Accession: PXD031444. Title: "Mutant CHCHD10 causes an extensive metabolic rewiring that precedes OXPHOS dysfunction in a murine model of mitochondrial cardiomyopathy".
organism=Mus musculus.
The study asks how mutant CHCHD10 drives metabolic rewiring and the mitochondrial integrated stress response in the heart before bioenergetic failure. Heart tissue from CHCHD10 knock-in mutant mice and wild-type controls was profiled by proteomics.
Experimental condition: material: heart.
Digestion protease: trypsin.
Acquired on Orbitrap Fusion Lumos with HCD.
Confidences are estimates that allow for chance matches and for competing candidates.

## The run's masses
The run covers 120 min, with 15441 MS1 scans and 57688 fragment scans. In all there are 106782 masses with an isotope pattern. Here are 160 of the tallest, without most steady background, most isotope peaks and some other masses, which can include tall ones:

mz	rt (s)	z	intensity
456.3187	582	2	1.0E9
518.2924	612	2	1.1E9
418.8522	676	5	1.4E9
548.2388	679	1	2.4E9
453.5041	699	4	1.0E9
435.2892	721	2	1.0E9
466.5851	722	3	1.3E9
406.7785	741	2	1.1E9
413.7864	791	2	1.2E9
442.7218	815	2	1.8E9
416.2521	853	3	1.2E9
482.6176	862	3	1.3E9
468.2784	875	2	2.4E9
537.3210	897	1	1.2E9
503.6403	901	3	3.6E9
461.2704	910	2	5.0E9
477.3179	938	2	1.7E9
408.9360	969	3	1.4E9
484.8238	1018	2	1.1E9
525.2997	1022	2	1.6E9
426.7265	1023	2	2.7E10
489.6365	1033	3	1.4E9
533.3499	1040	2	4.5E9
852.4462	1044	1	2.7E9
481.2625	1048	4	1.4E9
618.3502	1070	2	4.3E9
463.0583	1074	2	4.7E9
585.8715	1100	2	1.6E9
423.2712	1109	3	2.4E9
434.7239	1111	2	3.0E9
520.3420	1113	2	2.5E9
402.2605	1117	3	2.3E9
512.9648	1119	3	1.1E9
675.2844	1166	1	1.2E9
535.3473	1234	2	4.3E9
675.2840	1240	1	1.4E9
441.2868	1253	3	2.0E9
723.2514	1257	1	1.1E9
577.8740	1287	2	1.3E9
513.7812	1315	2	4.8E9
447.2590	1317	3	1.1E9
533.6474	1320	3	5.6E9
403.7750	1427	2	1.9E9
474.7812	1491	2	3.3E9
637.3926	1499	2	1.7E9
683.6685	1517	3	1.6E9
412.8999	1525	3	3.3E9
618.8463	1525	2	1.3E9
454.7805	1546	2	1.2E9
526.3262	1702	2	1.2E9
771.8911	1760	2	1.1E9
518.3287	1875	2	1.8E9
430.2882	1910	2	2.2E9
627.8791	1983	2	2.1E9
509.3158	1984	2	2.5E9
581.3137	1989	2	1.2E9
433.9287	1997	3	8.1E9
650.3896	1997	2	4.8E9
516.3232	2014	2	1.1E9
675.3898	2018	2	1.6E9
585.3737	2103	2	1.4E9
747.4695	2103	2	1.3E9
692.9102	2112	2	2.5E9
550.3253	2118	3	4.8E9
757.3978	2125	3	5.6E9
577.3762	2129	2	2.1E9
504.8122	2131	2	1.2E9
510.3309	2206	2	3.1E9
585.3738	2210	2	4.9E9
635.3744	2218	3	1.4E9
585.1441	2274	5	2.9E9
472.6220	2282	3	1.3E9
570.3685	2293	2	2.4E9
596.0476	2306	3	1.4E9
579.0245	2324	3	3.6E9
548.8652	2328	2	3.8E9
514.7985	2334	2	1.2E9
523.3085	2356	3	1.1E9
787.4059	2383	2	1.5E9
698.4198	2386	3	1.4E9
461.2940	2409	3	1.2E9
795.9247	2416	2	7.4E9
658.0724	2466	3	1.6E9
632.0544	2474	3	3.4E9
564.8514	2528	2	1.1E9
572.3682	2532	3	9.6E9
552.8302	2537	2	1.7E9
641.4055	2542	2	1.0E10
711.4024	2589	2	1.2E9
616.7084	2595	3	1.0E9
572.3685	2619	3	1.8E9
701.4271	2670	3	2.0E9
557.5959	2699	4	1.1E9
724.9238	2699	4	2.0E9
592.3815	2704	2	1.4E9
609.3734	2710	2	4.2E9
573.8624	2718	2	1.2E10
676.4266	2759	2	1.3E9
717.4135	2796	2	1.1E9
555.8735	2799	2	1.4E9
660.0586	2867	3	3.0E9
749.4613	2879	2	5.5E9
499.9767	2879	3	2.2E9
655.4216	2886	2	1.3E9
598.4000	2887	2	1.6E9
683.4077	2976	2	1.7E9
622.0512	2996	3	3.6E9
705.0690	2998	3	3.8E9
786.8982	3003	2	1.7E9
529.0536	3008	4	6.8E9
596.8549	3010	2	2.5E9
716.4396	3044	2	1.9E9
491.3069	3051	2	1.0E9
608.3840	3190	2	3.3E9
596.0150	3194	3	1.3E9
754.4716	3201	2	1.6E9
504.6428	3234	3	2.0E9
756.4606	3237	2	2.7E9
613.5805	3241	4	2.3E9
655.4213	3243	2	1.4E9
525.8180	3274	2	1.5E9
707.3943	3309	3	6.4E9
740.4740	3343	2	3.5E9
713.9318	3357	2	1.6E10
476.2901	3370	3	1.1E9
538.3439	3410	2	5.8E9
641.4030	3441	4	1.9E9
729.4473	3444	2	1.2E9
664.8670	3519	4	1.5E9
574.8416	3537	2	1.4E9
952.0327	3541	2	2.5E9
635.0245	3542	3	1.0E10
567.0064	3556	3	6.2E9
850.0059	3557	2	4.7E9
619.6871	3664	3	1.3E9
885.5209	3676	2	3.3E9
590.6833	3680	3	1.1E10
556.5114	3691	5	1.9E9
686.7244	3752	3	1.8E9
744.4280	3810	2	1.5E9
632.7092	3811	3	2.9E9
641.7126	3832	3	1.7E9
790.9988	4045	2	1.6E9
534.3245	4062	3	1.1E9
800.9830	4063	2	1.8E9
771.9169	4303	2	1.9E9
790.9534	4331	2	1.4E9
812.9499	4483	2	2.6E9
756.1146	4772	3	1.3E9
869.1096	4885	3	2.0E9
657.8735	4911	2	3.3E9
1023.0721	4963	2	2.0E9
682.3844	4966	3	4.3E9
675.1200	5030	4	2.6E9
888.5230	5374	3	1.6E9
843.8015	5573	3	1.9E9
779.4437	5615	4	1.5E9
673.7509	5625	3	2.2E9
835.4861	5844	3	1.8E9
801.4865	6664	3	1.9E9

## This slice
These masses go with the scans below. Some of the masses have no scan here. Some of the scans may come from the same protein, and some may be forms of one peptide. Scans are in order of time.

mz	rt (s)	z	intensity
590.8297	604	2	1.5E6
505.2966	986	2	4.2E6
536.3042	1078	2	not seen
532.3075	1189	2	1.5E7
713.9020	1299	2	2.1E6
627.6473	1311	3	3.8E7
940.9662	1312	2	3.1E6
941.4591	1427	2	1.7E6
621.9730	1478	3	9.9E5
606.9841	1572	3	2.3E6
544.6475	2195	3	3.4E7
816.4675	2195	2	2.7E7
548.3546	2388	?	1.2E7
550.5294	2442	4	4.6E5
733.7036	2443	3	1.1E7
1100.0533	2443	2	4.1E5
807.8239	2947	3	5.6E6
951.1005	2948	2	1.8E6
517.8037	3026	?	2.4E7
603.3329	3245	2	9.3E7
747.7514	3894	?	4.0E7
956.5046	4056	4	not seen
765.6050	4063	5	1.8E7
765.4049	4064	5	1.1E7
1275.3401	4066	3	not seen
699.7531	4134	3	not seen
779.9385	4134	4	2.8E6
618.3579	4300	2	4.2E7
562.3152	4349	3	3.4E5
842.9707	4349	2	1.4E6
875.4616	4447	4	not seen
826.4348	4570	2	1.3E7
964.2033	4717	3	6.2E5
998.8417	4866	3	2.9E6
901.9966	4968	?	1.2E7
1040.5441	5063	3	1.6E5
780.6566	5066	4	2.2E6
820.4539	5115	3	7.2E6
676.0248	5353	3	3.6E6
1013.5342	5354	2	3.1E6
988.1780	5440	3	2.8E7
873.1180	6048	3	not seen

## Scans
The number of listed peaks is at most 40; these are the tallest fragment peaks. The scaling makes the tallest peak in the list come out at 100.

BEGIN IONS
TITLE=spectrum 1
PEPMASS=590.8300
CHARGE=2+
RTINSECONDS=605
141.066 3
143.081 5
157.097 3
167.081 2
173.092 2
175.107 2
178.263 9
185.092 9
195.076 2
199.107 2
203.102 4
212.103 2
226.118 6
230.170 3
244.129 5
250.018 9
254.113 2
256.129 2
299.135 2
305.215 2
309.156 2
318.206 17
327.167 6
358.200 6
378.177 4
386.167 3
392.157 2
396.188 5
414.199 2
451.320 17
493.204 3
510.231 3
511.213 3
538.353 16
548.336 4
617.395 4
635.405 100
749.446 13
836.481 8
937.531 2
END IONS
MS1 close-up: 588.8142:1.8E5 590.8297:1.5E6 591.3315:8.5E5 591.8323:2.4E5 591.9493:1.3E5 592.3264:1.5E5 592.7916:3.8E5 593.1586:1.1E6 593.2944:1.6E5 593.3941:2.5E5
Explained peaks: {"451.320": "y1", "538.353": "y2", "635.405": "y3", "749.446": "y4", "836.481": "y5", "937.531": "y6", "143.081": "b2", "244.129": "b3", "617.395": "y3-H2O", "226.118": "b3-H2O", "327.167": "b4-H2O", "414.199": "b5-H2O", "157.097": "internal PS-CO", "167.081": "internal PS-H2O", "173.092": "internal AT", "175.107": "internal TT-CO", "185.092": "internal PS", "203.102": "internal TT", "212.103": "internal NP", "299.135": "internal SNP", "386.167": "internal SNPS", "305.215": "whole tag"}
Proposed peptide: AATTSNPSK(+304.21) 0.99
Source protein: Cysteine and glycine-rich protein 3 (Csrp3, P50462)

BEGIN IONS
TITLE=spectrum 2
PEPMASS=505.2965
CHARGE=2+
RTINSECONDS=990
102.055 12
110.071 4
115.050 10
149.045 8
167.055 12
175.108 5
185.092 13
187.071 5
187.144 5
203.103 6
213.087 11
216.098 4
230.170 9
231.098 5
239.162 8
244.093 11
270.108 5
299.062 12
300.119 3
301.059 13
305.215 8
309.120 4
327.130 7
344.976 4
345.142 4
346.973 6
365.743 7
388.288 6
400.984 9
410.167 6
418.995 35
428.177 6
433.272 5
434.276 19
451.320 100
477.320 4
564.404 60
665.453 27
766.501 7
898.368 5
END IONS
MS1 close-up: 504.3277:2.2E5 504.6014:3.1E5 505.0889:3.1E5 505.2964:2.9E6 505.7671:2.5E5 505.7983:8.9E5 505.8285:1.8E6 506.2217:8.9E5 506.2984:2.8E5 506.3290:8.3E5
Explained peaks: {"451.320": "y1", "564.404": "y2", "665.453": "y3", "766.501": "y4", "115.050": "b2", "244.093": "b3", "345.142": "b4", "327.130": "b4-H2O", "428.177": "b5-H2O", "216.098": "a3", "175.108": "internal TT-CO", "185.092": "internal TT-H2O", "187.071": "internal GE", "203.103": "internal TT", "213.087": "internal ET-H2O", "231.098": "internal ET", "102.055": "E immonium", "305.215": "whole tag"}
Proposed peptide: GGETTLK(+304.21) 0.98
Source protein: Protein NDRG2 (Ndrg2, Q9QYG0)

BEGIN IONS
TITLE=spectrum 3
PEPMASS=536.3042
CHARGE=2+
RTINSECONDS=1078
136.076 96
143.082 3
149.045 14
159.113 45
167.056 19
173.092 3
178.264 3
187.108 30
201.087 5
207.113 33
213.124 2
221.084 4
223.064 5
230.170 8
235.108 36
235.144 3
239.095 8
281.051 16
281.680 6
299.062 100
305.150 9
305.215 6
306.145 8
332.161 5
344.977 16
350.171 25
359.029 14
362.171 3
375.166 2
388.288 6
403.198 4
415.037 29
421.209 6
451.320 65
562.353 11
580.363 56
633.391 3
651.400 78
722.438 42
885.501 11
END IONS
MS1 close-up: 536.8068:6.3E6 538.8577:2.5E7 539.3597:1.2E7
Explained peaks: {"451.320": "y1", "580.363": "y2", "651.400": "y3", "722.438": "y4", "885.501": "y5", "187.108": "b2", "350.171": "b3", "421.209": "b4", "562.353": "y2-H2O", "633.391": "y3-H2O", "332.161": "b3-H2O", "403.198": "b4-H2O", "159.113": "a2", "143.082": "internal AA", "173.092": "internal AE-CO", "201.087": "internal AE", "207.113": "internal YA-CO", "235.108": "internal YA", "306.145": "internal YAA", "136.076": "Y immonium", "305.215": "whole tag"}
Proposed peptide: SVYAAEK(+304.21) 0.99
Source protein: Cysteine and glycine-rich protein 3 (Csrp3, P50462) (or a close relative)

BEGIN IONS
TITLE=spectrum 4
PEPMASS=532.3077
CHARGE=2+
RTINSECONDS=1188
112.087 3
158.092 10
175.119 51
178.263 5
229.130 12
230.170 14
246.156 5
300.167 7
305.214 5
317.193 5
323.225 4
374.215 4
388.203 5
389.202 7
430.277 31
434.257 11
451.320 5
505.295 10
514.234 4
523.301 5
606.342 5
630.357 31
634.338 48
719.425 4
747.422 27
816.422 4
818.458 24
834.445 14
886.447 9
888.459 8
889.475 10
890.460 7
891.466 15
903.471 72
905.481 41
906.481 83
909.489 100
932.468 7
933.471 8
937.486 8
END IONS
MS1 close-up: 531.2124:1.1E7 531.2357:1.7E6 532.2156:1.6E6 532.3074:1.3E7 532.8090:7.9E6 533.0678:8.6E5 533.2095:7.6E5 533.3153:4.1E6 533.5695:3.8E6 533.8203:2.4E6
Explained peaks: {"175.119": "y1", "246.156": "y2", "317.193": "y3", "430.277": "y4", "630.357": "y6", "434.257": "b1", "505.295": "b2", "634.338": "b3", "747.422": "b4", "818.458": "b5", "158.092": "y1-NH3", "229.130": "y2-NH3", "300.167": "y3-NH3", "606.342": "a3", "719.425": "a4", "523.301": "parent-H2O++", "112.087": "R-NH3 immonium", "305.214": "whole tag"}
Proposed peptide: (+304.21)-EAELAAR 0.99
Source protein: Protein NDRG2 (Ndrg2, Q9QYG0)

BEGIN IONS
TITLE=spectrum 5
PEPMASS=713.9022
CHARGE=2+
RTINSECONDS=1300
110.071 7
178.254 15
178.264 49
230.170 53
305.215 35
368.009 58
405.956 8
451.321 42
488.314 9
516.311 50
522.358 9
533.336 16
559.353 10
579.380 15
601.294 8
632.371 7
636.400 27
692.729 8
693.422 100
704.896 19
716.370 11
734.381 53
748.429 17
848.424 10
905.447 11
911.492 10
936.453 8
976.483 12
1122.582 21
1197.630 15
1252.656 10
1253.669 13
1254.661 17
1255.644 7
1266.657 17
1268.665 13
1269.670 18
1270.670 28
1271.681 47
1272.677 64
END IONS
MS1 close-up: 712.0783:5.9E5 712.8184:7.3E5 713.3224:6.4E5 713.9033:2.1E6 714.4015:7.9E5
Explained peaks: {"451.321": "y1", "522.358": "y2", "579.380": "y3", "636.400": "y4", "693.422": "y5", "911.492": "y6", "516.311": "b2", "734.381": "b3", "848.424": "b5", "905.447": "b6", "976.483": "b7", "716.370": "b3-H2O", "488.314": "a2", "704.896": "parent-H2O++", "305.215": "whole tag"}
Proposed peptide: (+304.21)-PNW(+31.99)GGGAK(+304.21) 0.90
Source protein: Cysteine and glycine-rich protein 3 (Csrp3, P50462)

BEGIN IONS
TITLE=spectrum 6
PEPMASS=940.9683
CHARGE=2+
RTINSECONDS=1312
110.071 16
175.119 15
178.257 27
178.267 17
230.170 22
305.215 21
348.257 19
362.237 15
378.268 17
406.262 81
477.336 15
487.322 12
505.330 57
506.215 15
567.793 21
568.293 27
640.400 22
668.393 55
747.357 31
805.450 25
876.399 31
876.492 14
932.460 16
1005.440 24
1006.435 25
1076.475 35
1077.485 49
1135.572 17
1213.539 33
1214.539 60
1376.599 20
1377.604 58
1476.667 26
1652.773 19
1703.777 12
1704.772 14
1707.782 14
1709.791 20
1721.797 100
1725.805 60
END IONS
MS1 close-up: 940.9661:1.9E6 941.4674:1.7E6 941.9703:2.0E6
Explained peaks: {"175.119": "y1", "506.215": "y4", "747.357": "y6", "876.399": "y7", "1005.440": "y8", "1076.475": "y9", "1213.539": "y10", "1376.599": "y11", "406.262": "b1", "505.330": "b2", "668.393": "b3", "805.450": "b4", "876.492": "b5", "567.793": "b7++", "487.322": "b2-H2O", "378.268": "a1", "477.336": "a2", "640.400": "a3", "932.460": "parent-NH3++", "110.071": "H immonium", "305.215": "whole tag", "568.293": "b7++ 13C", "1006.435": "y8 13C"}
Proposed peptide: (+304.21)-TVYHAEEIQC(+57.02)NGR 0.99
Source protein: Cysteine and glycine-rich protein 3 (Csrp3, P50462)

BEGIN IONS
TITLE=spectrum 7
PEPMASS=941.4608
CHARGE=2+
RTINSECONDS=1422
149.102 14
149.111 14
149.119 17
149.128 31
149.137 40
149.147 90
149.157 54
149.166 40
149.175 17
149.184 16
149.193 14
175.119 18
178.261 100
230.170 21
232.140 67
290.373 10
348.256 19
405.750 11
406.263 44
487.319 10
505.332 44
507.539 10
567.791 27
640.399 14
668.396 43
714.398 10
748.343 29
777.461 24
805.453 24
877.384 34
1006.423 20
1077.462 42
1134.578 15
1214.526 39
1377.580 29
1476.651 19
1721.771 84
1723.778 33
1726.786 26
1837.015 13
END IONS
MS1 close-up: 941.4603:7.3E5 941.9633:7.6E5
Against scan 6, this peptide measures about 0.98 Da heavier. Recurring here: scan 6's b1, b2, b3, b4, b7++ and y1. Shifted by that mass: scan 6's y6 to 748.343, y7 to 877.384, y8 to 1006.423, y9 to 1077.462, y10 to 1214.526.
Explained peaks: {"175.119": "y1", "232.140": "y2", "748.343": "y6", "877.384": "y7", "1006.423": "y8", "1077.462": "y9", "1214.526": "y10", "1377.580": "y11", "1476.651": "y12", "406.263": "b1", "505.332": "b2", "668.396": "b3", "805.453": "b4", "1134.578": "b7", "567.791": "b7++", "487.319": "b2-H2O", "640.399": "a3", "777.461": "a4"}
Proposed peptide: (+304.21)-TVYHAEEIQC(+57.02)N(+0.98)GR 0.98
Source protein: Cysteine and glycine-rich protein 3 (Csrp3, P50462)

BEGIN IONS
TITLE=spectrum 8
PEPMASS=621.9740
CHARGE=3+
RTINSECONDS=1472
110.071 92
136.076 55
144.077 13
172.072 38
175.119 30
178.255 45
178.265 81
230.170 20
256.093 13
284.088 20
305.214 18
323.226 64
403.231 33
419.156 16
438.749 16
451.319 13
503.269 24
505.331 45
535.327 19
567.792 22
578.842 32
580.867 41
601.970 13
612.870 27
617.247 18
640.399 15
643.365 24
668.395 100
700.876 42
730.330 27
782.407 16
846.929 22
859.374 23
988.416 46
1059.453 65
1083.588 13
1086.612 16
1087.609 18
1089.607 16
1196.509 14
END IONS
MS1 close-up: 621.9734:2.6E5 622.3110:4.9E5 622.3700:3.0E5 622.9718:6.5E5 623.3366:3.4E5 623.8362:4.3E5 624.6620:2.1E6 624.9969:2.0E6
Explained peaks: {"175.119": "y1", "617.247": "y5", "730.330": "y6", "859.374": "y7", "988.416": "y8", "1059.453": "y9", "1196.509": "y10", "505.331": "b2", "668.395": "b3", "403.231": "b4++", "438.749": "b5++", "503.269": "b6++", "567.792": "b7++", "640.399": "a3", "110.071": "H immonium", "136.076": "Y immonium", "305.214": "whole tag"}
Proposed peptide: (+304.21)-TVYHAEEIQC(+57.02)N(-17.03)GR 0.45 / (+304.21)-TVYHAEEIQ(-17.03)C(+57.02)NGR 0.25 / something else 0.30
Localization is not certain.
Source protein: Cysteine and glycine-rich protein 3 (Csrp3, P50462), if the peptide is right

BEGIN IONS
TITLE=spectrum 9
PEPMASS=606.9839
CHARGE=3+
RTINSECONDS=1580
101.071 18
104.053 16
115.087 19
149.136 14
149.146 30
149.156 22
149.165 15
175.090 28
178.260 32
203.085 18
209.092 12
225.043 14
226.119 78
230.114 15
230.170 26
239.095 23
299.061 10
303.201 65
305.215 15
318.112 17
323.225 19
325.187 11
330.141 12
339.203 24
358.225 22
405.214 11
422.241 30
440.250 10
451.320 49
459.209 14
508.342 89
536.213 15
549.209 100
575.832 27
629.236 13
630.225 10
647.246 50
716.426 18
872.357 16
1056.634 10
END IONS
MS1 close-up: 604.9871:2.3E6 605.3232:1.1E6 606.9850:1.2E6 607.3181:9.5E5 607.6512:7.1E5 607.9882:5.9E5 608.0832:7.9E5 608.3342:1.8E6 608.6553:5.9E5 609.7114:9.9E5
Explained peaks: {"451.320": "y1", "508.342": "y2", "303.201": "y3++", "203.085": "b2", "318.112": "b3", "647.246": "b7", "872.357": "b9", "716.426": "y4-NH3", "629.236": "b7-H2O", "630.225": "b7-NH3", "175.090": "a2", "330.141": "internal SGGQ", "339.203": "internal PQL", "440.250": "internal PQLT", "101.071": "Q immonium", "104.053": "M immonium", "305.215": "whole tag"}
Proposed peptide: MADSGGQPQLTQPGK(+304.21) 0.99
Source protein: Protein NDRG2 (Ndrg2, Q9QYG0)

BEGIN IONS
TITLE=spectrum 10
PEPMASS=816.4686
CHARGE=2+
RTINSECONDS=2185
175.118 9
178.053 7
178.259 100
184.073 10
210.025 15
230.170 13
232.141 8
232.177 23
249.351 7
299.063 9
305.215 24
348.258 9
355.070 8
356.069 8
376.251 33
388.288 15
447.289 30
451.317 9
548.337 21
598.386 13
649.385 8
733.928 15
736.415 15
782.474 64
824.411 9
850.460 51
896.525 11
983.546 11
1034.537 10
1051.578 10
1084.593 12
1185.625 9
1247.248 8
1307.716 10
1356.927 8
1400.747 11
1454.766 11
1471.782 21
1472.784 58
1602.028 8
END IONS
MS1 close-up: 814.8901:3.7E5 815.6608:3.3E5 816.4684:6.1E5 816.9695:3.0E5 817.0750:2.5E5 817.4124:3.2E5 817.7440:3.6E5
Explained peaks: {"598.386": "y2", "782.474": "y4", "896.525": "y5", "983.546": "y6", "1084.593": "y7", "376.251": "b1", "447.289": "b2", "548.337": "b3", "649.385": "b4", "736.415": "b5", "850.460": "b6", "1034.537": "b8", "733.928": "b9++", "348.258": "a1", "305.215": "whole tag"}
Proposed peptide: (+304.21)-AATTSNPSK(+304.21)F 0.99
Source protein: Cysteine and glycine-rich protein 3 (Csrp3, P50462)

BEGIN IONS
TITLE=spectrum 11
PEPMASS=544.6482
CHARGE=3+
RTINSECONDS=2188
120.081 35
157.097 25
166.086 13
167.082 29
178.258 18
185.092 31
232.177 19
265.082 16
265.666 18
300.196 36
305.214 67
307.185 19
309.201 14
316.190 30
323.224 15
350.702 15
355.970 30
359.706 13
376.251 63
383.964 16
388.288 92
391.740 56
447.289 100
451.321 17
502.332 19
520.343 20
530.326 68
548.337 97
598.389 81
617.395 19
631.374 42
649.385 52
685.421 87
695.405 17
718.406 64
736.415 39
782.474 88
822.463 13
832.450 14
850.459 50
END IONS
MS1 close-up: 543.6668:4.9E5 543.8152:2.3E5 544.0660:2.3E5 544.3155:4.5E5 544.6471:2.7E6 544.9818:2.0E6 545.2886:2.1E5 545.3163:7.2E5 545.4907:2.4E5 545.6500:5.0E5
Same neutral mass as scan 10, in a different charge state and at about the same time. Recurring here: scan 10's b1, b2, b3, b4, b5, b6, y2 and y4.
Explained peaks: {"166.086": "y1", "598.389": "y2", "685.421": "y3", "782.474": "y4", "391.740": "y4++", "376.251": "b1", "447.289": "b2", "548.337": "b3", "649.385": "b4", "736.415": "b5", "850.459": "b6", "530.326": "b3-H2O", "631.374": "b4-H2O", "718.406": "b5-H2O", "832.450": "b6-H2O", "520.343": "a3", "822.463": "a6", "157.097": "internal PS-CO", "167.082": "internal PS-H2O", "185.092": "internal PS", "617.395": "internal PSK(+304.21)", "120.081": "F immonium", "305.214": "whole tag"}
Proposed peptide: (+304.21)-AATTSNPSK(+304.21)F 0.99
Source protein: Cysteine and glycine-rich protein 3 (Csrp3, P50462)

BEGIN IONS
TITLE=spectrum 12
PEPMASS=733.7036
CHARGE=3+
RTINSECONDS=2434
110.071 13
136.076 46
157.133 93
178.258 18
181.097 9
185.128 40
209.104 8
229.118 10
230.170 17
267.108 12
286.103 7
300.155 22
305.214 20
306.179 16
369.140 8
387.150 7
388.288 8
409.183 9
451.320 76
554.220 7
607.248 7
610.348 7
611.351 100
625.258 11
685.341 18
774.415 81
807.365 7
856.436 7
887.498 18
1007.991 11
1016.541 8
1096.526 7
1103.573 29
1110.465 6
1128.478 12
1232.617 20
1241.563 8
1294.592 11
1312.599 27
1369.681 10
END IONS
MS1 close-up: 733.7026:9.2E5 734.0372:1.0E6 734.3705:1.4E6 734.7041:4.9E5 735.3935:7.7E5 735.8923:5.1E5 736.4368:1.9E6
Explained peaks: {"451.320": "y1", "611.351": "y2", "306.179": "y2++", "774.415": "y3", "887.498": "y4", "1016.541": "y5", "1103.573": "y6", "1232.617": "y7", "1369.681": "y8", "685.341": "y8++", "856.436": "y12++", "1007.991": "y15++", "185.128": "b2", "300.155": "b3", "1096.526": "b11", "1312.599": "b13", "1294.592": "b13-H2O", "157.133": "a2", "209.104": "internal AH", "229.118": "internal LD", "267.108": "internal HE", "409.183": "internal AAHE", "110.071": "H immonium", "136.076": "Y immonium", "305.214": "whole tag"}
Proposed peptide: ALDSTTVAAHESEIYC(+57.02)K(+304.21) 0.99
Source protein: Cysteine and glycine-rich protein 3 (Csrp3, P50462)

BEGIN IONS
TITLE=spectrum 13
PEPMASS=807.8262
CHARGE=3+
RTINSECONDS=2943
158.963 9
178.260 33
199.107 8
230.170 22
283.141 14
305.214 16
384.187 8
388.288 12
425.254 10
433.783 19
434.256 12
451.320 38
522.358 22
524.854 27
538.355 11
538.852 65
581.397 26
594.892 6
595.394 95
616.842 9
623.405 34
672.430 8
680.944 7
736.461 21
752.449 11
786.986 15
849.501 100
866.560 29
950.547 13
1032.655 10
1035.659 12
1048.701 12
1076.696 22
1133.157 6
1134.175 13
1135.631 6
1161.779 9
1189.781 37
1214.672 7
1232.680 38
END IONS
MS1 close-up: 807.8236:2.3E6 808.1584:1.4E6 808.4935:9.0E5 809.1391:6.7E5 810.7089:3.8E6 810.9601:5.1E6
Explained peaks: {"451.320": "y1", "522.358": "y2", "623.405": "y3", "752.449": "y4", "849.501": "y5", "425.254": "y5++", "950.547": "y6", "1135.631": "y8", "1232.680": "y9", "616.842": "y9++", "434.256": "b1", "866.560": "b2", "433.783": "b2++", "1076.696": "b4", "538.852": "b4++", "1189.781": "b5", "595.394": "b5++", "672.430": "b7++", "736.461": "b8++", "786.986": "b9++", "1214.672": "y9-H2O", "1048.701": "a4", "1161.779": "a5", "199.107": "internal TP", "283.141": "internal PGQ", "384.187": "internal PGQT", "305.214": "whole tag"}
Proposed peptide: (+304.21)-EK(+304.21)PLLPGQTPETAK(+304.21) 0.99
Source protein: Protein NDRG2 (Ndrg2, Q9QYG0)

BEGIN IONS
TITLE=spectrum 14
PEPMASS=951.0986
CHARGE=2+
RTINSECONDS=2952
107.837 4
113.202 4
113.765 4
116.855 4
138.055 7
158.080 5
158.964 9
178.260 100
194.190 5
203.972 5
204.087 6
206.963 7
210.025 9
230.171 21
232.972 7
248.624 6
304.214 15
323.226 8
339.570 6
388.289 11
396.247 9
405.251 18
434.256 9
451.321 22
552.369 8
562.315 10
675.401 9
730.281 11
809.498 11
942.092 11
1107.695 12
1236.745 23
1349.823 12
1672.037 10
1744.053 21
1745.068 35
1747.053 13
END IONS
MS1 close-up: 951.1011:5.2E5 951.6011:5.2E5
Explained peaks: {"451.321": "y1", "552.369": "y2", "434.256": "b1", "562.315": "b2", "675.401": "b3", "1107.695": "b4", "1236.745": "b5", "1349.823": "b6", "942.092": "parent-H2O++"}
Proposed peptide: (+304.21)-EQLK(+304.21)ELTK(+304.21) 0.99
Source protein: 26S proteasome regulatory subunit 10B (Psmc6, P62334)

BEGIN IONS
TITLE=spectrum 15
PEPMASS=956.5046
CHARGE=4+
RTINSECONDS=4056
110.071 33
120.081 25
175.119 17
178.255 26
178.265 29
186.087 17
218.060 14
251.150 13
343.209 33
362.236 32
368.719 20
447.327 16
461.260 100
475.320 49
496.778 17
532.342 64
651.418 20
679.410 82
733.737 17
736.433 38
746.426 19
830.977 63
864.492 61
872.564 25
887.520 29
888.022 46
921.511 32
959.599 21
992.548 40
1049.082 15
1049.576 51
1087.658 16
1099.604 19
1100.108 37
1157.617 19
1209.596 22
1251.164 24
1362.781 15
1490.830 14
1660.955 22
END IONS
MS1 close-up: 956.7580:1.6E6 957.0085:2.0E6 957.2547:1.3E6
Explained peaks: {"175.119": "y1", "343.209": "y3", "872.564": "y5", "959.599": "y6", "1087.658": "y7", "1362.781": "y9", "1490.830": "y10", "1660.955": "y12", "830.977": "y12++", "887.520": "y13++", "1049.082": "y16++", "1099.604": "y17++", "1251.164": "y20++", "362.236": "b1", "475.320": "b2", "532.342": "b3", "679.410": "b4", "736.433": "b5", "864.492": "b6", "921.511": "b7", "992.548": "b8", "1049.576": "b9", "1209.596": "b10", "447.327": "a2", "651.418": "a4", "186.087": "internal GQ", "218.060": "internal GC(+57.02)", "251.150": "internal HL", "110.071": "H immonium", "120.081": "F immonium", "888.022": "y13++ 13C", "1100.108": "y17++ 13C"}
Proposed peptide: (+304.21)-GIGFGQGAGC(+57.02)LSTDTGEHLGLQFQQSPK(+304.21)PAR 0.99
Source protein: Cysteine and glycine-rich protein 3 (Csrp3, P50462)

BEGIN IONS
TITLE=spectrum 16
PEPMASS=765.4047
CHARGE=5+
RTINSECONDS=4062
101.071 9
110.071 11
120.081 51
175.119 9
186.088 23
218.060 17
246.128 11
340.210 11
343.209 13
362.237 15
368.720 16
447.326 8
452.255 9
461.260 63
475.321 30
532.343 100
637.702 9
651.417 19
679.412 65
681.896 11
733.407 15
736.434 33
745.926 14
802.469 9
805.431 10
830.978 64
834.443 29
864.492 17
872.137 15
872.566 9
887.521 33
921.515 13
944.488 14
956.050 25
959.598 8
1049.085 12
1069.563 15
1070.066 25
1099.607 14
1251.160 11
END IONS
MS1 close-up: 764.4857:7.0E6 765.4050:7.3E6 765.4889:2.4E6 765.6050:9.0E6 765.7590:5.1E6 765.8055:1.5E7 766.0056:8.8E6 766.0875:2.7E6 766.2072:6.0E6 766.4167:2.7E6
Same neutral mass as scan 15, in a different charge state and at about the same time. Recurring here: scan 15's y3, y5, y6, y12++, y13++, y16++, y17++ and y20++.
Explained peaks: {"175.119": "y1", "343.209": "y3", "872.566": "y5", "959.598": "y6", "681.896": "y9++", "745.926": "y10++", "802.469": "y11++", "830.978": "y12++", "887.521": "y13++", "956.050": "y14++", "637.702": "y14+++", "1049.085": "y16++", "1099.607": "y17++", "733.407": "y17+++", "805.431": "y19+++", "1251.160": "y20++", "834.443": "y20+++", "872.137": "y21+++", "944.488": "y23+++", "362.237": "b1", "475.321": "b2", "532.343": "b3", "679.412": "b4", "736.434": "b5", "864.492": "b6", "921.515": "b7", "447.326": "a2", "651.417": "a4", "186.088": "internal GQ", "218.060": "internal GC(+57.02)", "101.071": "Q immonium", "110.071": "H immonium", "120.081": "F immonium"}
Proposed peptide: (+304.21)-GIGFGQGAGC(+57.02)LSTDTGEHLGLQFQQSPK(+304.21)PAR 0.99
Source protein: Cysteine and glycine-rich protein 3 (Csrp3, P50462)

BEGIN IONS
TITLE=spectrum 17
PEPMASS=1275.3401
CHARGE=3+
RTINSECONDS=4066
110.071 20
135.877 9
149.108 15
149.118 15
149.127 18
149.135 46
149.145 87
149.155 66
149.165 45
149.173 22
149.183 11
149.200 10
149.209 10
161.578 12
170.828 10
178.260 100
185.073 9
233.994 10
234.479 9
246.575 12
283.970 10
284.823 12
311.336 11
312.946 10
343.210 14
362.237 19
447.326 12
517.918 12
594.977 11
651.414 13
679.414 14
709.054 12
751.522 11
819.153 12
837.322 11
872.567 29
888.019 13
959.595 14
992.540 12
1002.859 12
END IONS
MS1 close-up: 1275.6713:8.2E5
Explained peaks: {"343.210": "y3", "872.567": "y5", "959.595": "y6", "362.237": "b1", "679.414": "b4", "992.540": "b8", "447.326": "a2", "651.414": "a4", "110.071": "H immonium"}
Proposed peptide: (+304.21)-GIGFGQGAGC(+57.02)LSTDTGEHLGLQFQQSPK(+304.21)PAR at M+1 0.55 / something else 0.45
Source protein: Cysteine and glycine-rich protein 3 (Csrp3, P50462), if the peptide is right

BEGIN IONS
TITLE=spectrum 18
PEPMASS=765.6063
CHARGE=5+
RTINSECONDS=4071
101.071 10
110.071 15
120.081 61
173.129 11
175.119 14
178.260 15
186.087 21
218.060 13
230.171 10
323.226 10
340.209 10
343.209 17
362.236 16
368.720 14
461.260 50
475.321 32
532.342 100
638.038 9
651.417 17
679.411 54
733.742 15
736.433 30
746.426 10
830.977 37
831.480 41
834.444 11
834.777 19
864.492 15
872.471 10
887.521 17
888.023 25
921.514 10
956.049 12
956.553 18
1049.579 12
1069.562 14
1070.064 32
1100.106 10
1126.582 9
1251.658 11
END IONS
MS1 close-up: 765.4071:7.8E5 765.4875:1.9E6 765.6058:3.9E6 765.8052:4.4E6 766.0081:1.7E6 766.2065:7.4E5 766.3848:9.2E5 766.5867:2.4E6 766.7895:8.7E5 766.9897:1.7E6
Explained peaks: {"175.119": "y1", "343.209": "y3", "830.977": "y12++", "887.521": "y13++", "956.049": "y14++", "834.444": "y20+++", "362.236": "b1", "475.321": "b2", "532.342": "b3", "679.411": "b4", "736.433": "b5", "864.492": "b6", "921.514": "b7", "1049.579": "b9", "651.417": "a4", "186.087": "internal GQ", "218.060": "internal GC(+57.02)", "101.071": "Q immonium", "110.071": "H immonium", "120.081": "F immonium", "831.480": "y12++ 13C", "834.777": "y20+++ 13C", "888.023": "y13++ 13C", "956.553": "y14++ 13C"}
Proposed peptide: (+304.21)-GIGFGQGAGC(+57.02)LSTDTGEHLGLQFQQSPK(+304.21)PAR at M+1 0.90
Source protein: Cysteine and glycine-rich protein 3 (Csrp3, P50462)

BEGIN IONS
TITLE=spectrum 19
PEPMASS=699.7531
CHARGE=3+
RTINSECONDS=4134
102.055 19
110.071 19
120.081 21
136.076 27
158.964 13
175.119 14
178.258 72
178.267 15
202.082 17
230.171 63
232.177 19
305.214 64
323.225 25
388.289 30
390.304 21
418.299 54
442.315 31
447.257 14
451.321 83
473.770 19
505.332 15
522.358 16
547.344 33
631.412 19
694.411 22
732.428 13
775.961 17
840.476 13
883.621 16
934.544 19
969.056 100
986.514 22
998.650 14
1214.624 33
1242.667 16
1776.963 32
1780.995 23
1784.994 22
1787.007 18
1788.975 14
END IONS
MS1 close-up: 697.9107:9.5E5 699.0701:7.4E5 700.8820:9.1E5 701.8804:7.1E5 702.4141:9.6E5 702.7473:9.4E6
Explained peaks: {"451.321": "y1", "883.621": "y2", "442.315": "y2++", "998.650": "y3", "775.961": "y7++", "840.476": "y8++", "418.299": "b1", "547.344": "b2", "694.411": "b3", "986.514": "b5", "1214.624": "b7", "390.304": "a1", "102.055": "E immonium", "120.081": "F immonium", "136.076": "Y immonium", "305.214": "whole tag"}
Proposed peptide: (+304.21)-IEFYELDK(+304.21)K(+304.21) 0.99
Source protein: Phosphomannomutase 2 (Pmm2, Q9Z2M7)

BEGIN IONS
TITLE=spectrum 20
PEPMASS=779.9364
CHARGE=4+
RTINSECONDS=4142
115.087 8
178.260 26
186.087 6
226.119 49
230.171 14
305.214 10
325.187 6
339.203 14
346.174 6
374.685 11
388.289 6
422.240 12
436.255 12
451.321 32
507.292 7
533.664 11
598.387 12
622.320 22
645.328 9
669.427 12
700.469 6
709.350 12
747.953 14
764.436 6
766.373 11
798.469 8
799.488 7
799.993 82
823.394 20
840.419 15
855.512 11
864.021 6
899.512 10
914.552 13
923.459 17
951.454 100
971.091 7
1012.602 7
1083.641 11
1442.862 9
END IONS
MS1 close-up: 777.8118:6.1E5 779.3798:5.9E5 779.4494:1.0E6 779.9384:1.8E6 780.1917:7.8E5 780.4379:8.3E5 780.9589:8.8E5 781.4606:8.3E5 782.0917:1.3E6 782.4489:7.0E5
Explained peaks: {"451.321": "y1", "598.387": "y2", "669.427": "y3", "798.469": "y4", "899.512": "y5", "1012.602": "y6", "799.993": "y9++", "533.664": "y9+++", "864.021": "y10++", "914.552": "y11++", "971.091": "y12++", "1083.641": "y14++", "436.255": "b1", "507.292": "b2", "622.320": "b3", "709.350": "b4", "766.373": "b5", "823.394": "b6", "951.454": "b7", "855.512": "y10-NH3++", "923.459": "a7", "186.087": "internal GQ", "226.119": "internal QP", "339.203": "internal PQL", "700.469": "internal PGK(+304.21)L", "305.214": "whole tag"}
Proposed peptide: (+304.21)-MADSGGQPQLTQPGK(+304.21)LTEAFK(+304.21) 0.99
Source protein: Protein NDRG2 (Ndrg2, Q9QYG0)

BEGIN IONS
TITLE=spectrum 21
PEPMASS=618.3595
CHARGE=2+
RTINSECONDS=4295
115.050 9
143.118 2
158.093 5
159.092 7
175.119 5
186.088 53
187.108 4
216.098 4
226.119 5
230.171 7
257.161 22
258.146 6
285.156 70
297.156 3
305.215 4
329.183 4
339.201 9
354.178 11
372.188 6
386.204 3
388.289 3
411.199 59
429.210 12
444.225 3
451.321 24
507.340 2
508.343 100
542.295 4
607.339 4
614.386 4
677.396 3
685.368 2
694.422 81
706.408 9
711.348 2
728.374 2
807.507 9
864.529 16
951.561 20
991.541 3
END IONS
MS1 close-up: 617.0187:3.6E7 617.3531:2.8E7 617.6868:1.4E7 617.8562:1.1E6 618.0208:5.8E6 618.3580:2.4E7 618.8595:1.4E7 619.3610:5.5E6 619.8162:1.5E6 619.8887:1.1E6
Explained peaks: nothing assigned
Proposed peptide: no peptide assigned

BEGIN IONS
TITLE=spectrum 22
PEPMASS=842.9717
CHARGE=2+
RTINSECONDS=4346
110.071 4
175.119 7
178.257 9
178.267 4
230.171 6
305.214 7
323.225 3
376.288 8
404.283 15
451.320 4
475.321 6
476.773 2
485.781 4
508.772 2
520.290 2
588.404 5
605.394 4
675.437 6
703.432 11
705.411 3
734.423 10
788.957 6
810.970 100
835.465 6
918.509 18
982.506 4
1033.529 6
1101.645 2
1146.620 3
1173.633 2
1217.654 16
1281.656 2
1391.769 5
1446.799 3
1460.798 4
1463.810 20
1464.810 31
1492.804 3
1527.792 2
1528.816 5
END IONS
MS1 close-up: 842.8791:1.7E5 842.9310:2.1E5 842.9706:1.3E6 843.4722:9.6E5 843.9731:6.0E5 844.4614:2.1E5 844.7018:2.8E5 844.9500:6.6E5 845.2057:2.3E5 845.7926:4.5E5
Explained peaks: {"175.119": "y1", "520.290": "y4", "734.423": "y6", "835.465": "y7", "982.506": "y8", "1281.656": "y11", "404.283": "b1", "475.321": "b2", "588.404": "b3", "703.432": "b4", "918.509": "y8-CH4SO", "1033.529": "y9-CH4SO", "1146.620": "y10-CH4SO", "1217.654": "y11-CH4SO", "1101.645": "b8-CH4SO", "1492.804": "b11-H2O", "376.288": "a1", "675.437": "a4", "810.970": "parent-CH4SO++", "305.214": "whole tag"}
Proposed peptide: (+304.21)-VALDM(+15.99)TTLTIMR 0.99
Source protein: 26S proteasome regulatory subunit 10B (Psmc6, P62334)

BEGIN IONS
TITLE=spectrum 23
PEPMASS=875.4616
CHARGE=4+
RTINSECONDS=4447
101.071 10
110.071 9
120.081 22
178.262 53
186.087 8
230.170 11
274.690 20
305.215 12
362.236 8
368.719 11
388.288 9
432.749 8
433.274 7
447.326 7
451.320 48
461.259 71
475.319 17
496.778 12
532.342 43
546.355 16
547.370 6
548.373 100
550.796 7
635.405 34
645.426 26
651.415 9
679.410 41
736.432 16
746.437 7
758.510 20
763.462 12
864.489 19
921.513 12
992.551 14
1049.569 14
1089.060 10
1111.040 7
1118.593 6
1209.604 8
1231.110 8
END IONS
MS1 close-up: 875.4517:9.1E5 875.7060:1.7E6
Compared with scan 16, the neutral mass is about 324.17 Da lighter. The peaks in common include scan 16's b1, b2, b3, b4, b5, b6 and b7. Moved by the same mass, divided by the ion's charge: scan 16's y20++ to 1089.060 (y17++ here).
Explained peaks: {"451.320": "y1", "548.373": "y2", "274.690": "y2++", "635.405": "y3", "763.462": "y4", "1089.060": "y17++", "362.236": "b1", "475.319": "b2", "532.342": "b3", "679.410": "b4", "736.432": "b5", "864.489": "b6", "921.513": "b7", "992.551": "b8", "1049.569": "b9", "1209.604": "b10", "1231.110": "b22++", "746.437": "y4-NH3", "447.326": "a2", "651.415": "a4", "186.087": "internal GQ", "101.071": "Q immonium", "110.071": "H immonium", "120.081": "F immonium", "305.215": "whole tag"}
Proposed peptide: (+304.21)-GIGFGQGAGC(+57.02)LSTDTGEHLGLQFQQSPK(+304.21) 0.90
Source protein: Cysteine and glycine-rich protein 3 (Csrp3, P50462)

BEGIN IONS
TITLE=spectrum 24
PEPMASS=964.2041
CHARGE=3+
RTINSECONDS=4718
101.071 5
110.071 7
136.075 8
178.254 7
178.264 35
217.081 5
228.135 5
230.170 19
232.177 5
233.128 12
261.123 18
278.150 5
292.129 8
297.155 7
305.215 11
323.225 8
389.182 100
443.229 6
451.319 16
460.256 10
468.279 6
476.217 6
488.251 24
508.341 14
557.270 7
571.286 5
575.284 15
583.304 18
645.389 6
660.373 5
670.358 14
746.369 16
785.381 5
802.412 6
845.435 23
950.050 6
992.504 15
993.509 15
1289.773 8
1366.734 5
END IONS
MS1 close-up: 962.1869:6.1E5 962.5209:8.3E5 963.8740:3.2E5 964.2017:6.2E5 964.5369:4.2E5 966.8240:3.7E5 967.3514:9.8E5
Explained peaks: {"451.319": "y1", "508.341": "y2", "1289.773": "y6", "645.389": "y6++", "950.050": "y12++", "468.279": "b1", "583.304": "b2", "746.369": "b3", "845.435": "b4", "992.504": "b5", "136.075": "Y immonium", "305.215": "whole tag", "993.509": "b5 13C"}
Proposed peptide: (+304.21)-YDYVFPENGLVAYK(+304.21)DGK(+304.21) 0.99
Source protein: Phosphomannomutase 2 (Pmm2, Q9Z2M7)

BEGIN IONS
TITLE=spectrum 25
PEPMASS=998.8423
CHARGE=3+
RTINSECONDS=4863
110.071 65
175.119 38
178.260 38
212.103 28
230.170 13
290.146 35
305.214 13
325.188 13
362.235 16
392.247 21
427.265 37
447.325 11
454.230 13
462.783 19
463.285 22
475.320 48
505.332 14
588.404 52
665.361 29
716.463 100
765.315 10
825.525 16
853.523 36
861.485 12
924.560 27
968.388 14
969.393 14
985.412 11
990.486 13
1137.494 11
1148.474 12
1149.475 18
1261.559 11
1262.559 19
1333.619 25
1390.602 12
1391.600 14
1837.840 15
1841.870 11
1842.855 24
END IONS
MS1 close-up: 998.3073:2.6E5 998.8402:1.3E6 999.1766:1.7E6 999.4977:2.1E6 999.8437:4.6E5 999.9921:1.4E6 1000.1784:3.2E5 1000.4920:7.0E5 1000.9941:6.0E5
Explained peaks: {"175.119": "y1", "985.412": "y7", "1148.474": "y8", "1261.559": "y9", "1390.602": "y10", "362.235": "b1", "475.320": "b2", "588.404": "b3", "716.463": "b4", "853.523": "b5", "427.265": "b5++", "924.560": "b6", "462.783": "b6++", "968.388": "y7-NH3", "447.325": "a2", "825.525": "a5", "212.103": "internal PN", "325.188": "internal PNL", "454.230": "internal PNLE", "110.071": "H immonium", "305.214": "whole tag", "463.285": "b6++ 13C", "969.393": "y7-NH3 13C", "1391.600": "y10 13C"}
Proposed peptide: (+304.21)-GIIQHAPNLENIELYW(+31.99)NSYNNR 0.80 / something else 0.20
Source protein: Protein NDRG2 (Ndrg2, Q9QYG0), if the peptide is right

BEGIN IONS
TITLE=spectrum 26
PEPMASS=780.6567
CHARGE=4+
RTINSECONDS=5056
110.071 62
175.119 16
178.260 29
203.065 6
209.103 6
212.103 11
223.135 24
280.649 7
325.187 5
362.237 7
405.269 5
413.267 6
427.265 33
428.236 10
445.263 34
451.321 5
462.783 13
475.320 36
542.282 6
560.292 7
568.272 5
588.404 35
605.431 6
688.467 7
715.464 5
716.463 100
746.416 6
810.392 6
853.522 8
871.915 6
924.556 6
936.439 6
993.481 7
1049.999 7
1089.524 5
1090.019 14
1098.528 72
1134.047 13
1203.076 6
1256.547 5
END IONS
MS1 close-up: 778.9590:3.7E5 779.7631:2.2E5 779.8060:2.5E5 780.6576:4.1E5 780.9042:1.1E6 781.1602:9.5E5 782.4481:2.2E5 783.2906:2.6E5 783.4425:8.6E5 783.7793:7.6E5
Explained peaks: {"175.119": "y1", "445.263": "y3", "223.135": "y3++", "560.292": "y4", "280.649": "y4++", "810.392": "y6", "871.915": "y13++", "936.439": "y14++", "1049.999": "y16++", "1098.528": "y17++", "1134.047": "y18++", "362.237": "b1", "475.320": "b2", "588.404": "b3", "716.463": "b4", "853.522": "b5", "427.265": "b5++", "924.556": "b6", "462.783": "b6++", "746.416": "b11++", "428.236": "y3-NH3", "542.282": "y4-H2O", "1256.547": "y9-NH3", "1089.524": "y17-H2O++", "1090.019": "y17-NH3++", "688.467": "a4", "209.103": "internal HA", "212.103": "internal PN", "325.187": "internal PNL", "568.272": "internal PNLEN", "110.071": "H immonium"}
Proposed peptide: (+304.21)-GIIQHAPNLENIELYWNSYN(+0.98)NRR 0.99
Source protein: Protein NDRG2 (Ndrg2, Q9QYG0)

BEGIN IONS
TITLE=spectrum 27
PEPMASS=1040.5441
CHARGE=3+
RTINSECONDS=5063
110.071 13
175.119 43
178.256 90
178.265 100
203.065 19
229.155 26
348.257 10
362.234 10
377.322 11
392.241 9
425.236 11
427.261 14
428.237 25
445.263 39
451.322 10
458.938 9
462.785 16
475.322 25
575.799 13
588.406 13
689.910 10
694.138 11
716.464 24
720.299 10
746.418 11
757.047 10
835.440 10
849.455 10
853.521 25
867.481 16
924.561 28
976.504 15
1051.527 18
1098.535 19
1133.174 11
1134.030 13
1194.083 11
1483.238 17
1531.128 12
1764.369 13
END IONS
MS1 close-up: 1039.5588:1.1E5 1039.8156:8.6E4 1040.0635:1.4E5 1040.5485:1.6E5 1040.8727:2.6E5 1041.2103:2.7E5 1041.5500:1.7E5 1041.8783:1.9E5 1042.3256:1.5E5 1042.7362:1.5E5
Same neutral mass as scan 26, in a different charge state and at about the same time. Recurring here: that scan's b5, b5++, b6, b6++, b11++, y1, y3 and y17++.
Explained peaks: {"175.119": "y1", "445.263": "y3", "1098.535": "y17++", "362.234": "b1", "475.322": "b2", "588.406": "b3", "716.464": "b4", "853.521": "b5", "427.261": "b5++", "924.561": "b6", "462.785": "b6++", "746.418": "b11++", "867.481": "b13++", "428.237": "y3-NH3", "110.071": "H immonium"}
Proposed peptide: (+304.21)-GIIQHAPNLENIELYWNSYN(+0.98)NRR 0.90
Source protein: Protein NDRG2 (Ndrg2, Q9QYG0)

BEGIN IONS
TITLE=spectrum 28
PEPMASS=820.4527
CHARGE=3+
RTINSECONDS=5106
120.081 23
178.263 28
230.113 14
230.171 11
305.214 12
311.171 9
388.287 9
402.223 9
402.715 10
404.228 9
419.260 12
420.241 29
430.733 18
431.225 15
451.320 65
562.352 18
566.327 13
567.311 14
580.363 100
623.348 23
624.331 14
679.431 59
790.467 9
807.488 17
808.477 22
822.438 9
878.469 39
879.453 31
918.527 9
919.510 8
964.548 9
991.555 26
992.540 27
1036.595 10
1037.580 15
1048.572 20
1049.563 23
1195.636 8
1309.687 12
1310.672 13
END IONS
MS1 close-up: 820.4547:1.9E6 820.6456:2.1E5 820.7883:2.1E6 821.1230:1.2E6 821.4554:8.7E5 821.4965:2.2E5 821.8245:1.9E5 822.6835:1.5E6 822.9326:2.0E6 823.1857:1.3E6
Explained peaks: {"451.320": "y1", "580.363": "y2", "679.431": "y3", "808.477": "y4", "1037.580": "y6", "419.260": "b1", "566.327": "b2", "623.348": "b3", "878.469": "b6", "991.555": "b7", "1048.572": "b8", "1195.636": "b9", "1309.687": "b11", "562.352": "y2-H2O", "790.467": "y4-H2O", "918.527": "y5-H2O", "919.510": "y5-NH3", "230.113": "internal TQ", "120.081": "F immonium", "305.214": "whole tag"}
Proposed peptide: (+304.21)-NFGPTGIGFGGLTQQ(+0.98)VEK(+304.21) 0.50 / (+304.21)-NFGPTGIGFGGLTQ(+0.98)QVEK(+304.21) 0.35 / (+304.21)-N(+0.98)FGPTGIGFGGLTQQVEK(+304.21) 0.10
Localization is not certain.
Source protein: Cysteine and glycine-rich protein 3 (Csrp3, P50462)

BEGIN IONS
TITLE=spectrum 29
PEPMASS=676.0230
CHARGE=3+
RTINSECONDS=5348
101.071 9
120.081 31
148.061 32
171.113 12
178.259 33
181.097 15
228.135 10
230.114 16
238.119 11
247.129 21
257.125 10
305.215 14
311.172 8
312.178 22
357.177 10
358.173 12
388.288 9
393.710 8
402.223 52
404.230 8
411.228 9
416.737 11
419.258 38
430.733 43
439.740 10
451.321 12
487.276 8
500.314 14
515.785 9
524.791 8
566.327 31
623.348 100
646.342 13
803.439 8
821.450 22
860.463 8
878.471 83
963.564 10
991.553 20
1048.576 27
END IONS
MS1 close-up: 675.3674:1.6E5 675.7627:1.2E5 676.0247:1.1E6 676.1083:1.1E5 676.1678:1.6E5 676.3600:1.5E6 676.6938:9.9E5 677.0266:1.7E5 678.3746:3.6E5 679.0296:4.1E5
Explained peaks: {"148.061": "y1", "247.129": "y2", "419.258": "b1", "566.327": "b2", "623.348": "b3", "821.450": "b5", "878.471": "b6", "991.553": "b7", "1048.576": "b8", "357.177": "y3-H2O", "803.439": "b5-H2O", "860.463": "b6-H2O", "963.564": "a7", "171.113": "internal GI", "228.135": "internal QV", "230.114": "internal TQ", "257.125": "internal QQ", "358.173": "internal TQQ", "101.071": "Q immonium", "120.081": "F immonium", "305.215": "whole tag"}
Proposed peptide: (+304.21)-NFGPTGIGFGGLTQQVE 0.99
Source protein: Cysteine and glycine-rich protein 3 (Csrp3, P50462)

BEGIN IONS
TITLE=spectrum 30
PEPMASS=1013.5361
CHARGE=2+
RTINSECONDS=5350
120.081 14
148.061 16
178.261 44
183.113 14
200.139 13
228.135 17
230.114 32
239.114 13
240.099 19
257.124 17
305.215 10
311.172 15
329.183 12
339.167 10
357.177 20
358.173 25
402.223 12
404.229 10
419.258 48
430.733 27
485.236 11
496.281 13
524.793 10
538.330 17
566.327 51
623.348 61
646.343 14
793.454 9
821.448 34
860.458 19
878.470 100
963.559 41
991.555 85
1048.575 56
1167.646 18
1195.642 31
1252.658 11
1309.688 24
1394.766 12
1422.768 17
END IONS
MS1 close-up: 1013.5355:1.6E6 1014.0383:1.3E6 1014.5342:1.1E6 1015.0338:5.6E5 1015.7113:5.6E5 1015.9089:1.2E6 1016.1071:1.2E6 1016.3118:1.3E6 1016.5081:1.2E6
The same neutral mass as scan 29, in a different charge state and at about the same time. The peaks in common include that scan's b1, b2, b3, b5, b6, b7, b8 and y1.
Explained peaks: {"148.061": "y1", "419.258": "b1", "566.327": "b2", "623.348": "b3", "821.448": "b5", "878.470": "b6", "991.555": "b7", "1048.575": "b8", "1195.642": "b9", "1252.658": "b10", "1309.688": "b11", "1422.768": "b12", "357.177": "y3-H2O", "485.236": "y4-H2O", "860.458": "b6-H2O", "538.330": "a2", "793.454": "a5", "963.559": "a7", "1167.646": "a9", "200.139": "internal QV-CO", "228.135": "internal QV", "230.114": "internal TQ", "257.124": "internal QQ", "329.183": "internal TGIG", "358.173": "internal TQQ", "120.081": "F immonium", "305.215": "whole tag"}
Proposed peptide: (+304.21)-NFGPTGIGFGGLTQQVE 0.99
Source protein: Cysteine and glycine-rich protein 3 (Csrp3, P50462)

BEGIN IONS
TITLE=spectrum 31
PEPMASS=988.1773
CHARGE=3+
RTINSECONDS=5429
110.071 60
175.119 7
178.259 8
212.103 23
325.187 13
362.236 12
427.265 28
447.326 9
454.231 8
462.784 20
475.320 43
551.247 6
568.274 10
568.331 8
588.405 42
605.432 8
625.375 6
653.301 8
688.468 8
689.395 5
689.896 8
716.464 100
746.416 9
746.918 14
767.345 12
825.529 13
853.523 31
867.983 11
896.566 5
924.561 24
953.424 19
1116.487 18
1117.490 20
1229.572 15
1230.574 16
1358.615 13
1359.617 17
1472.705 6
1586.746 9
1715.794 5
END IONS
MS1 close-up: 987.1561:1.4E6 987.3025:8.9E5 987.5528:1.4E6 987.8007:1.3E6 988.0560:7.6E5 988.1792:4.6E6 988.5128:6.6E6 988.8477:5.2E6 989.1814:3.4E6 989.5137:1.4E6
Compared with scan 26, this peptide measures about 157.09 Da lighter. Shared peaks include scan 26's b3, b4, b5, b5++, b6, b6++, b11++ and y1. Shifted by that mass: scan 26's y6 to 653.301 (y5 here).
Explained peaks: {"175.119": "y1", "653.301": "y5", "767.345": "y6", "953.424": "y7", "1116.487": "y8", "1229.572": "y9", "1358.615": "y10", "362.236": "b1", "475.320": "b2", "588.405": "b3", "716.464": "b4", "853.523": "b5", "427.265": "b5++", "924.561": "b6", "462.784": "b6++", "568.331": "b8++", "689.395": "b10++", "746.416": "b11++", "447.326": "a2", "688.468": "a4", "825.529": "a5", "896.566": "a6", "212.103": "internal PN", "325.187": "internal PNL", "454.231": "internal PNLE", "568.274": "internal PNLEN", "110.071": "H immonium", "689.896": "b10++ 13C", "746.918": "b11++ 13C", "1117.490": "y8 13C", "1230.574": "y9 13C", "1359.617": "y10 13C"}
Proposed peptide: (+304.21)-GIIQHAPNLENIELYWNSYNNR 0.99
Source protein: Protein NDRG2 (Ndrg2, Q9QYG0)

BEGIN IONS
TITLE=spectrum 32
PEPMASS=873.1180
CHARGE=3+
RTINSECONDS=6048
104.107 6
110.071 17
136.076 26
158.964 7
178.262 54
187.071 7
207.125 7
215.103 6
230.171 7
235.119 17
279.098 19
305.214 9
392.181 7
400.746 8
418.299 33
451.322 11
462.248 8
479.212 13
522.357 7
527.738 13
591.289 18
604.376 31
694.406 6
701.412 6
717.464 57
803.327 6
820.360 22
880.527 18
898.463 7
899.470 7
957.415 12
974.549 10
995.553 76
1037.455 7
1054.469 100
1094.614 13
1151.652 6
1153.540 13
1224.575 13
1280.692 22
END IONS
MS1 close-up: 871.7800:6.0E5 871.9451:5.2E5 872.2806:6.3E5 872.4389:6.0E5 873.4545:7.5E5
Explained peaks: {"462.248": "y3", "591.289": "y4", "820.360": "y6", "957.415": "y7", "479.212": "y7++", "1054.469": "y8", "527.738": "y8++", "1153.540": "y9", "1224.575": "y10", "418.299": "b1", "604.376": "b2", "717.464": "b3", "880.527": "b4", "995.553": "b5", "1094.614": "b6", "1151.652": "b7", "1280.692": "b8", "803.327": "y6-NH3", "187.071": "internal GE", "207.125": "internal PH-CO", "215.103": "internal DV", "235.119": "internal PH", "279.098": "internal YD", "392.181": "internal IYD", "110.071": "H immonium", "136.076": "Y immonium", "305.214": "whole tag"}
Proposed peptide: (+304.21)-IWIYDVGELAVPHNDEWTR 0.99
Source protein: Cytoplasmic dynein 1 intermediate chain 1 (Dync1i1, O88485)

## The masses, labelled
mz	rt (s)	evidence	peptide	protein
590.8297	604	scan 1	AATTSNPSK(+304.21)	Csrp3
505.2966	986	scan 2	GGETTLK(+304.21)	Ndrg2
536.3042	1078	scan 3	SVYAAEK(+304.21)	Csrp3 (or a close relative)
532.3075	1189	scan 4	(+304.21)-EAELAAR	Ndrg2
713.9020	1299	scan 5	(+304.21)-PNW(+31.99)GGGAK(+304.21)	Csrp3
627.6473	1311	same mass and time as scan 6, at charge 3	(+304.21)-TVYHAEEIQC(+57.02)NGR	Csrp3
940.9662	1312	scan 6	(+304.21)-TVYHAEEIQC(+57.02)NGR	Csrp3
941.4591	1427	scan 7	(+304.21)-TVYHAEEIQC(+57.02)N(+0.98)GR	Csrp3
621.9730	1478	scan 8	(+304.21)-TVYHAEEIQC(+57.02)N(-17.03)GR (only a guess)	Csrp3, if the peptide is right
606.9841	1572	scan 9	MADSGGQPQLTQPGK(+304.21)	Ndrg2
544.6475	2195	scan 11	(+304.21)-AATTSNPSK(+304.21)F	Csrp3
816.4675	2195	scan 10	(+304.21)-AATTSNPSK(+304.21)F	Csrp3
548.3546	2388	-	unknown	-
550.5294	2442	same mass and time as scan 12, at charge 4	ALDSTTVAAHESEIYC(+57.02)K(+304.21)	Csrp3
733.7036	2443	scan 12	ALDSTTVAAHESEIYC(+57.02)K(+304.21)	Csrp3
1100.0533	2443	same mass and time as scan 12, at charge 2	ALDSTTVAAHESEIYC(+57.02)K(+304.21)	Csrp3
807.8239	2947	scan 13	(+304.21)-EK(+304.21)PLLPGQTPETAK(+304.21)	Ndrg2
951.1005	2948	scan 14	(+304.21)-EQLK(+304.21)ELTK(+304.21)	Psmc6
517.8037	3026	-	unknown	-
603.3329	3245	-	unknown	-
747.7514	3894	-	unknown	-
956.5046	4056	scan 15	(+304.21)-GIGFGQGAGC(+57.02)LSTDTGEHLGLQFQQSPK(+304.21)PAR	Csrp3
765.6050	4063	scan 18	(+304.21)-GIGFGQGAGC(+57.02)LSTDTGEHLGLQFQQSPK(+304.21)PAR at M+1	Csrp3
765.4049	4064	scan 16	(+304.21)-GIGFGQGAGC(+57.02)LSTDTGEHLGLQFQQSPK(+304.21)PAR	Csrp3
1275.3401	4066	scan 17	(+304.21)-GIGFGQGAGC(+57.02)LSTDTGEHLGLQFQQSPK(+304.21)PAR at M+1 (uncertain)	Csrp3, if the peptide is right
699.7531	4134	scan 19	(+304.21)-IEFYELDK(+304.21)K(+304.21)	Pmm2
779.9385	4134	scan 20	(+304.21)-MADSGGQPQLTQPGK(+304.21)LTEAFK(+304.21)	Ndrg2
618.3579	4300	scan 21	unknown	-
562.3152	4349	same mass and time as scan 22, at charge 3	(+304.21)-VALDM(+15.99)TTLTIMR	Psmc6
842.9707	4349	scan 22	(+304.21)-VALDM(+15.99)TTLTIMR	Psmc6
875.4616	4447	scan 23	(+304.21)-GIGFGQGAGC(+57.02)LSTDTGEHLGLQFQQSPK(+304.21)	Csrp3
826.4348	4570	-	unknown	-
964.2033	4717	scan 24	(+304.21)-YDYVFPENGLVAYK(+304.21)DGK(+304.21)	Pmm2
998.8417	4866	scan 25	(+304.21)-GIIQHAPNLENIELYW(+31.99)NSYNNR (uncertain)	Ndrg2, if the peptide is right
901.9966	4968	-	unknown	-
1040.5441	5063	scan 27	(+304.21)-GIIQHAPNLENIELYWNSYN(+0.98)NRR	Ndrg2
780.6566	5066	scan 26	(+304.21)-GIIQHAPNLENIELYWNSYN(+0.98)NRR	Ndrg2
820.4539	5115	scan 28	(+304.21)-NFGPTGIGFGGLTQQ(+0.98)VEK(+304.21) (site uncertain)	Csrp3
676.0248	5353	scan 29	(+304.21)-NFGPTGIGFGGLTQQVE	Csrp3
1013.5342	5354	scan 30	(+304.21)-NFGPTGIGFGGLTQQVE	Csrp3
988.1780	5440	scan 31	(+304.21)-GIIQHAPNLENIELYWNSYNNR	Ndrg2
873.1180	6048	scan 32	(+304.21)-IWIYDVGELAVPHNDEWTR	Dync1i1

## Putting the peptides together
- Scans 1, 3, 5, 6, 7, 10, 11, 12, 15, 16, 18, 23, 28, 29 and 30: 10 peptides of Cysteine and glycine-rich protein 3 (Csrp3, P50462). These scans cover residues 2-9, 16-28, 43-59, 70-110, 126-132 and 175-192 of its 194 residues. 1 of the peptides could also come from a close relative. Scans 8 and 17 may belong here too.
- Scans 2, 4, 9, 13, 20, 26, 27 and 31: 7 peptides of Protein NDRG2 (Ndrg2, Q9QYG0). These scans cover residues 12-32, 219-241, 248-254 and 288-308 of its 371 residues. Scan 25 may belong here too.
- Scans 14 and 22: 2 peptides of 26S proteasome regulatory subunit 10B (Psmc6, P62334). These scans cover residues 31-38 and 98-109 of its 389 residues.
- Scans 19 and 24: 2 peptides of Phosphomannomutase 2 (Pmm2, Q9Z2M7). These scans cover residues 60-76 and 138-146 of its 242 residues.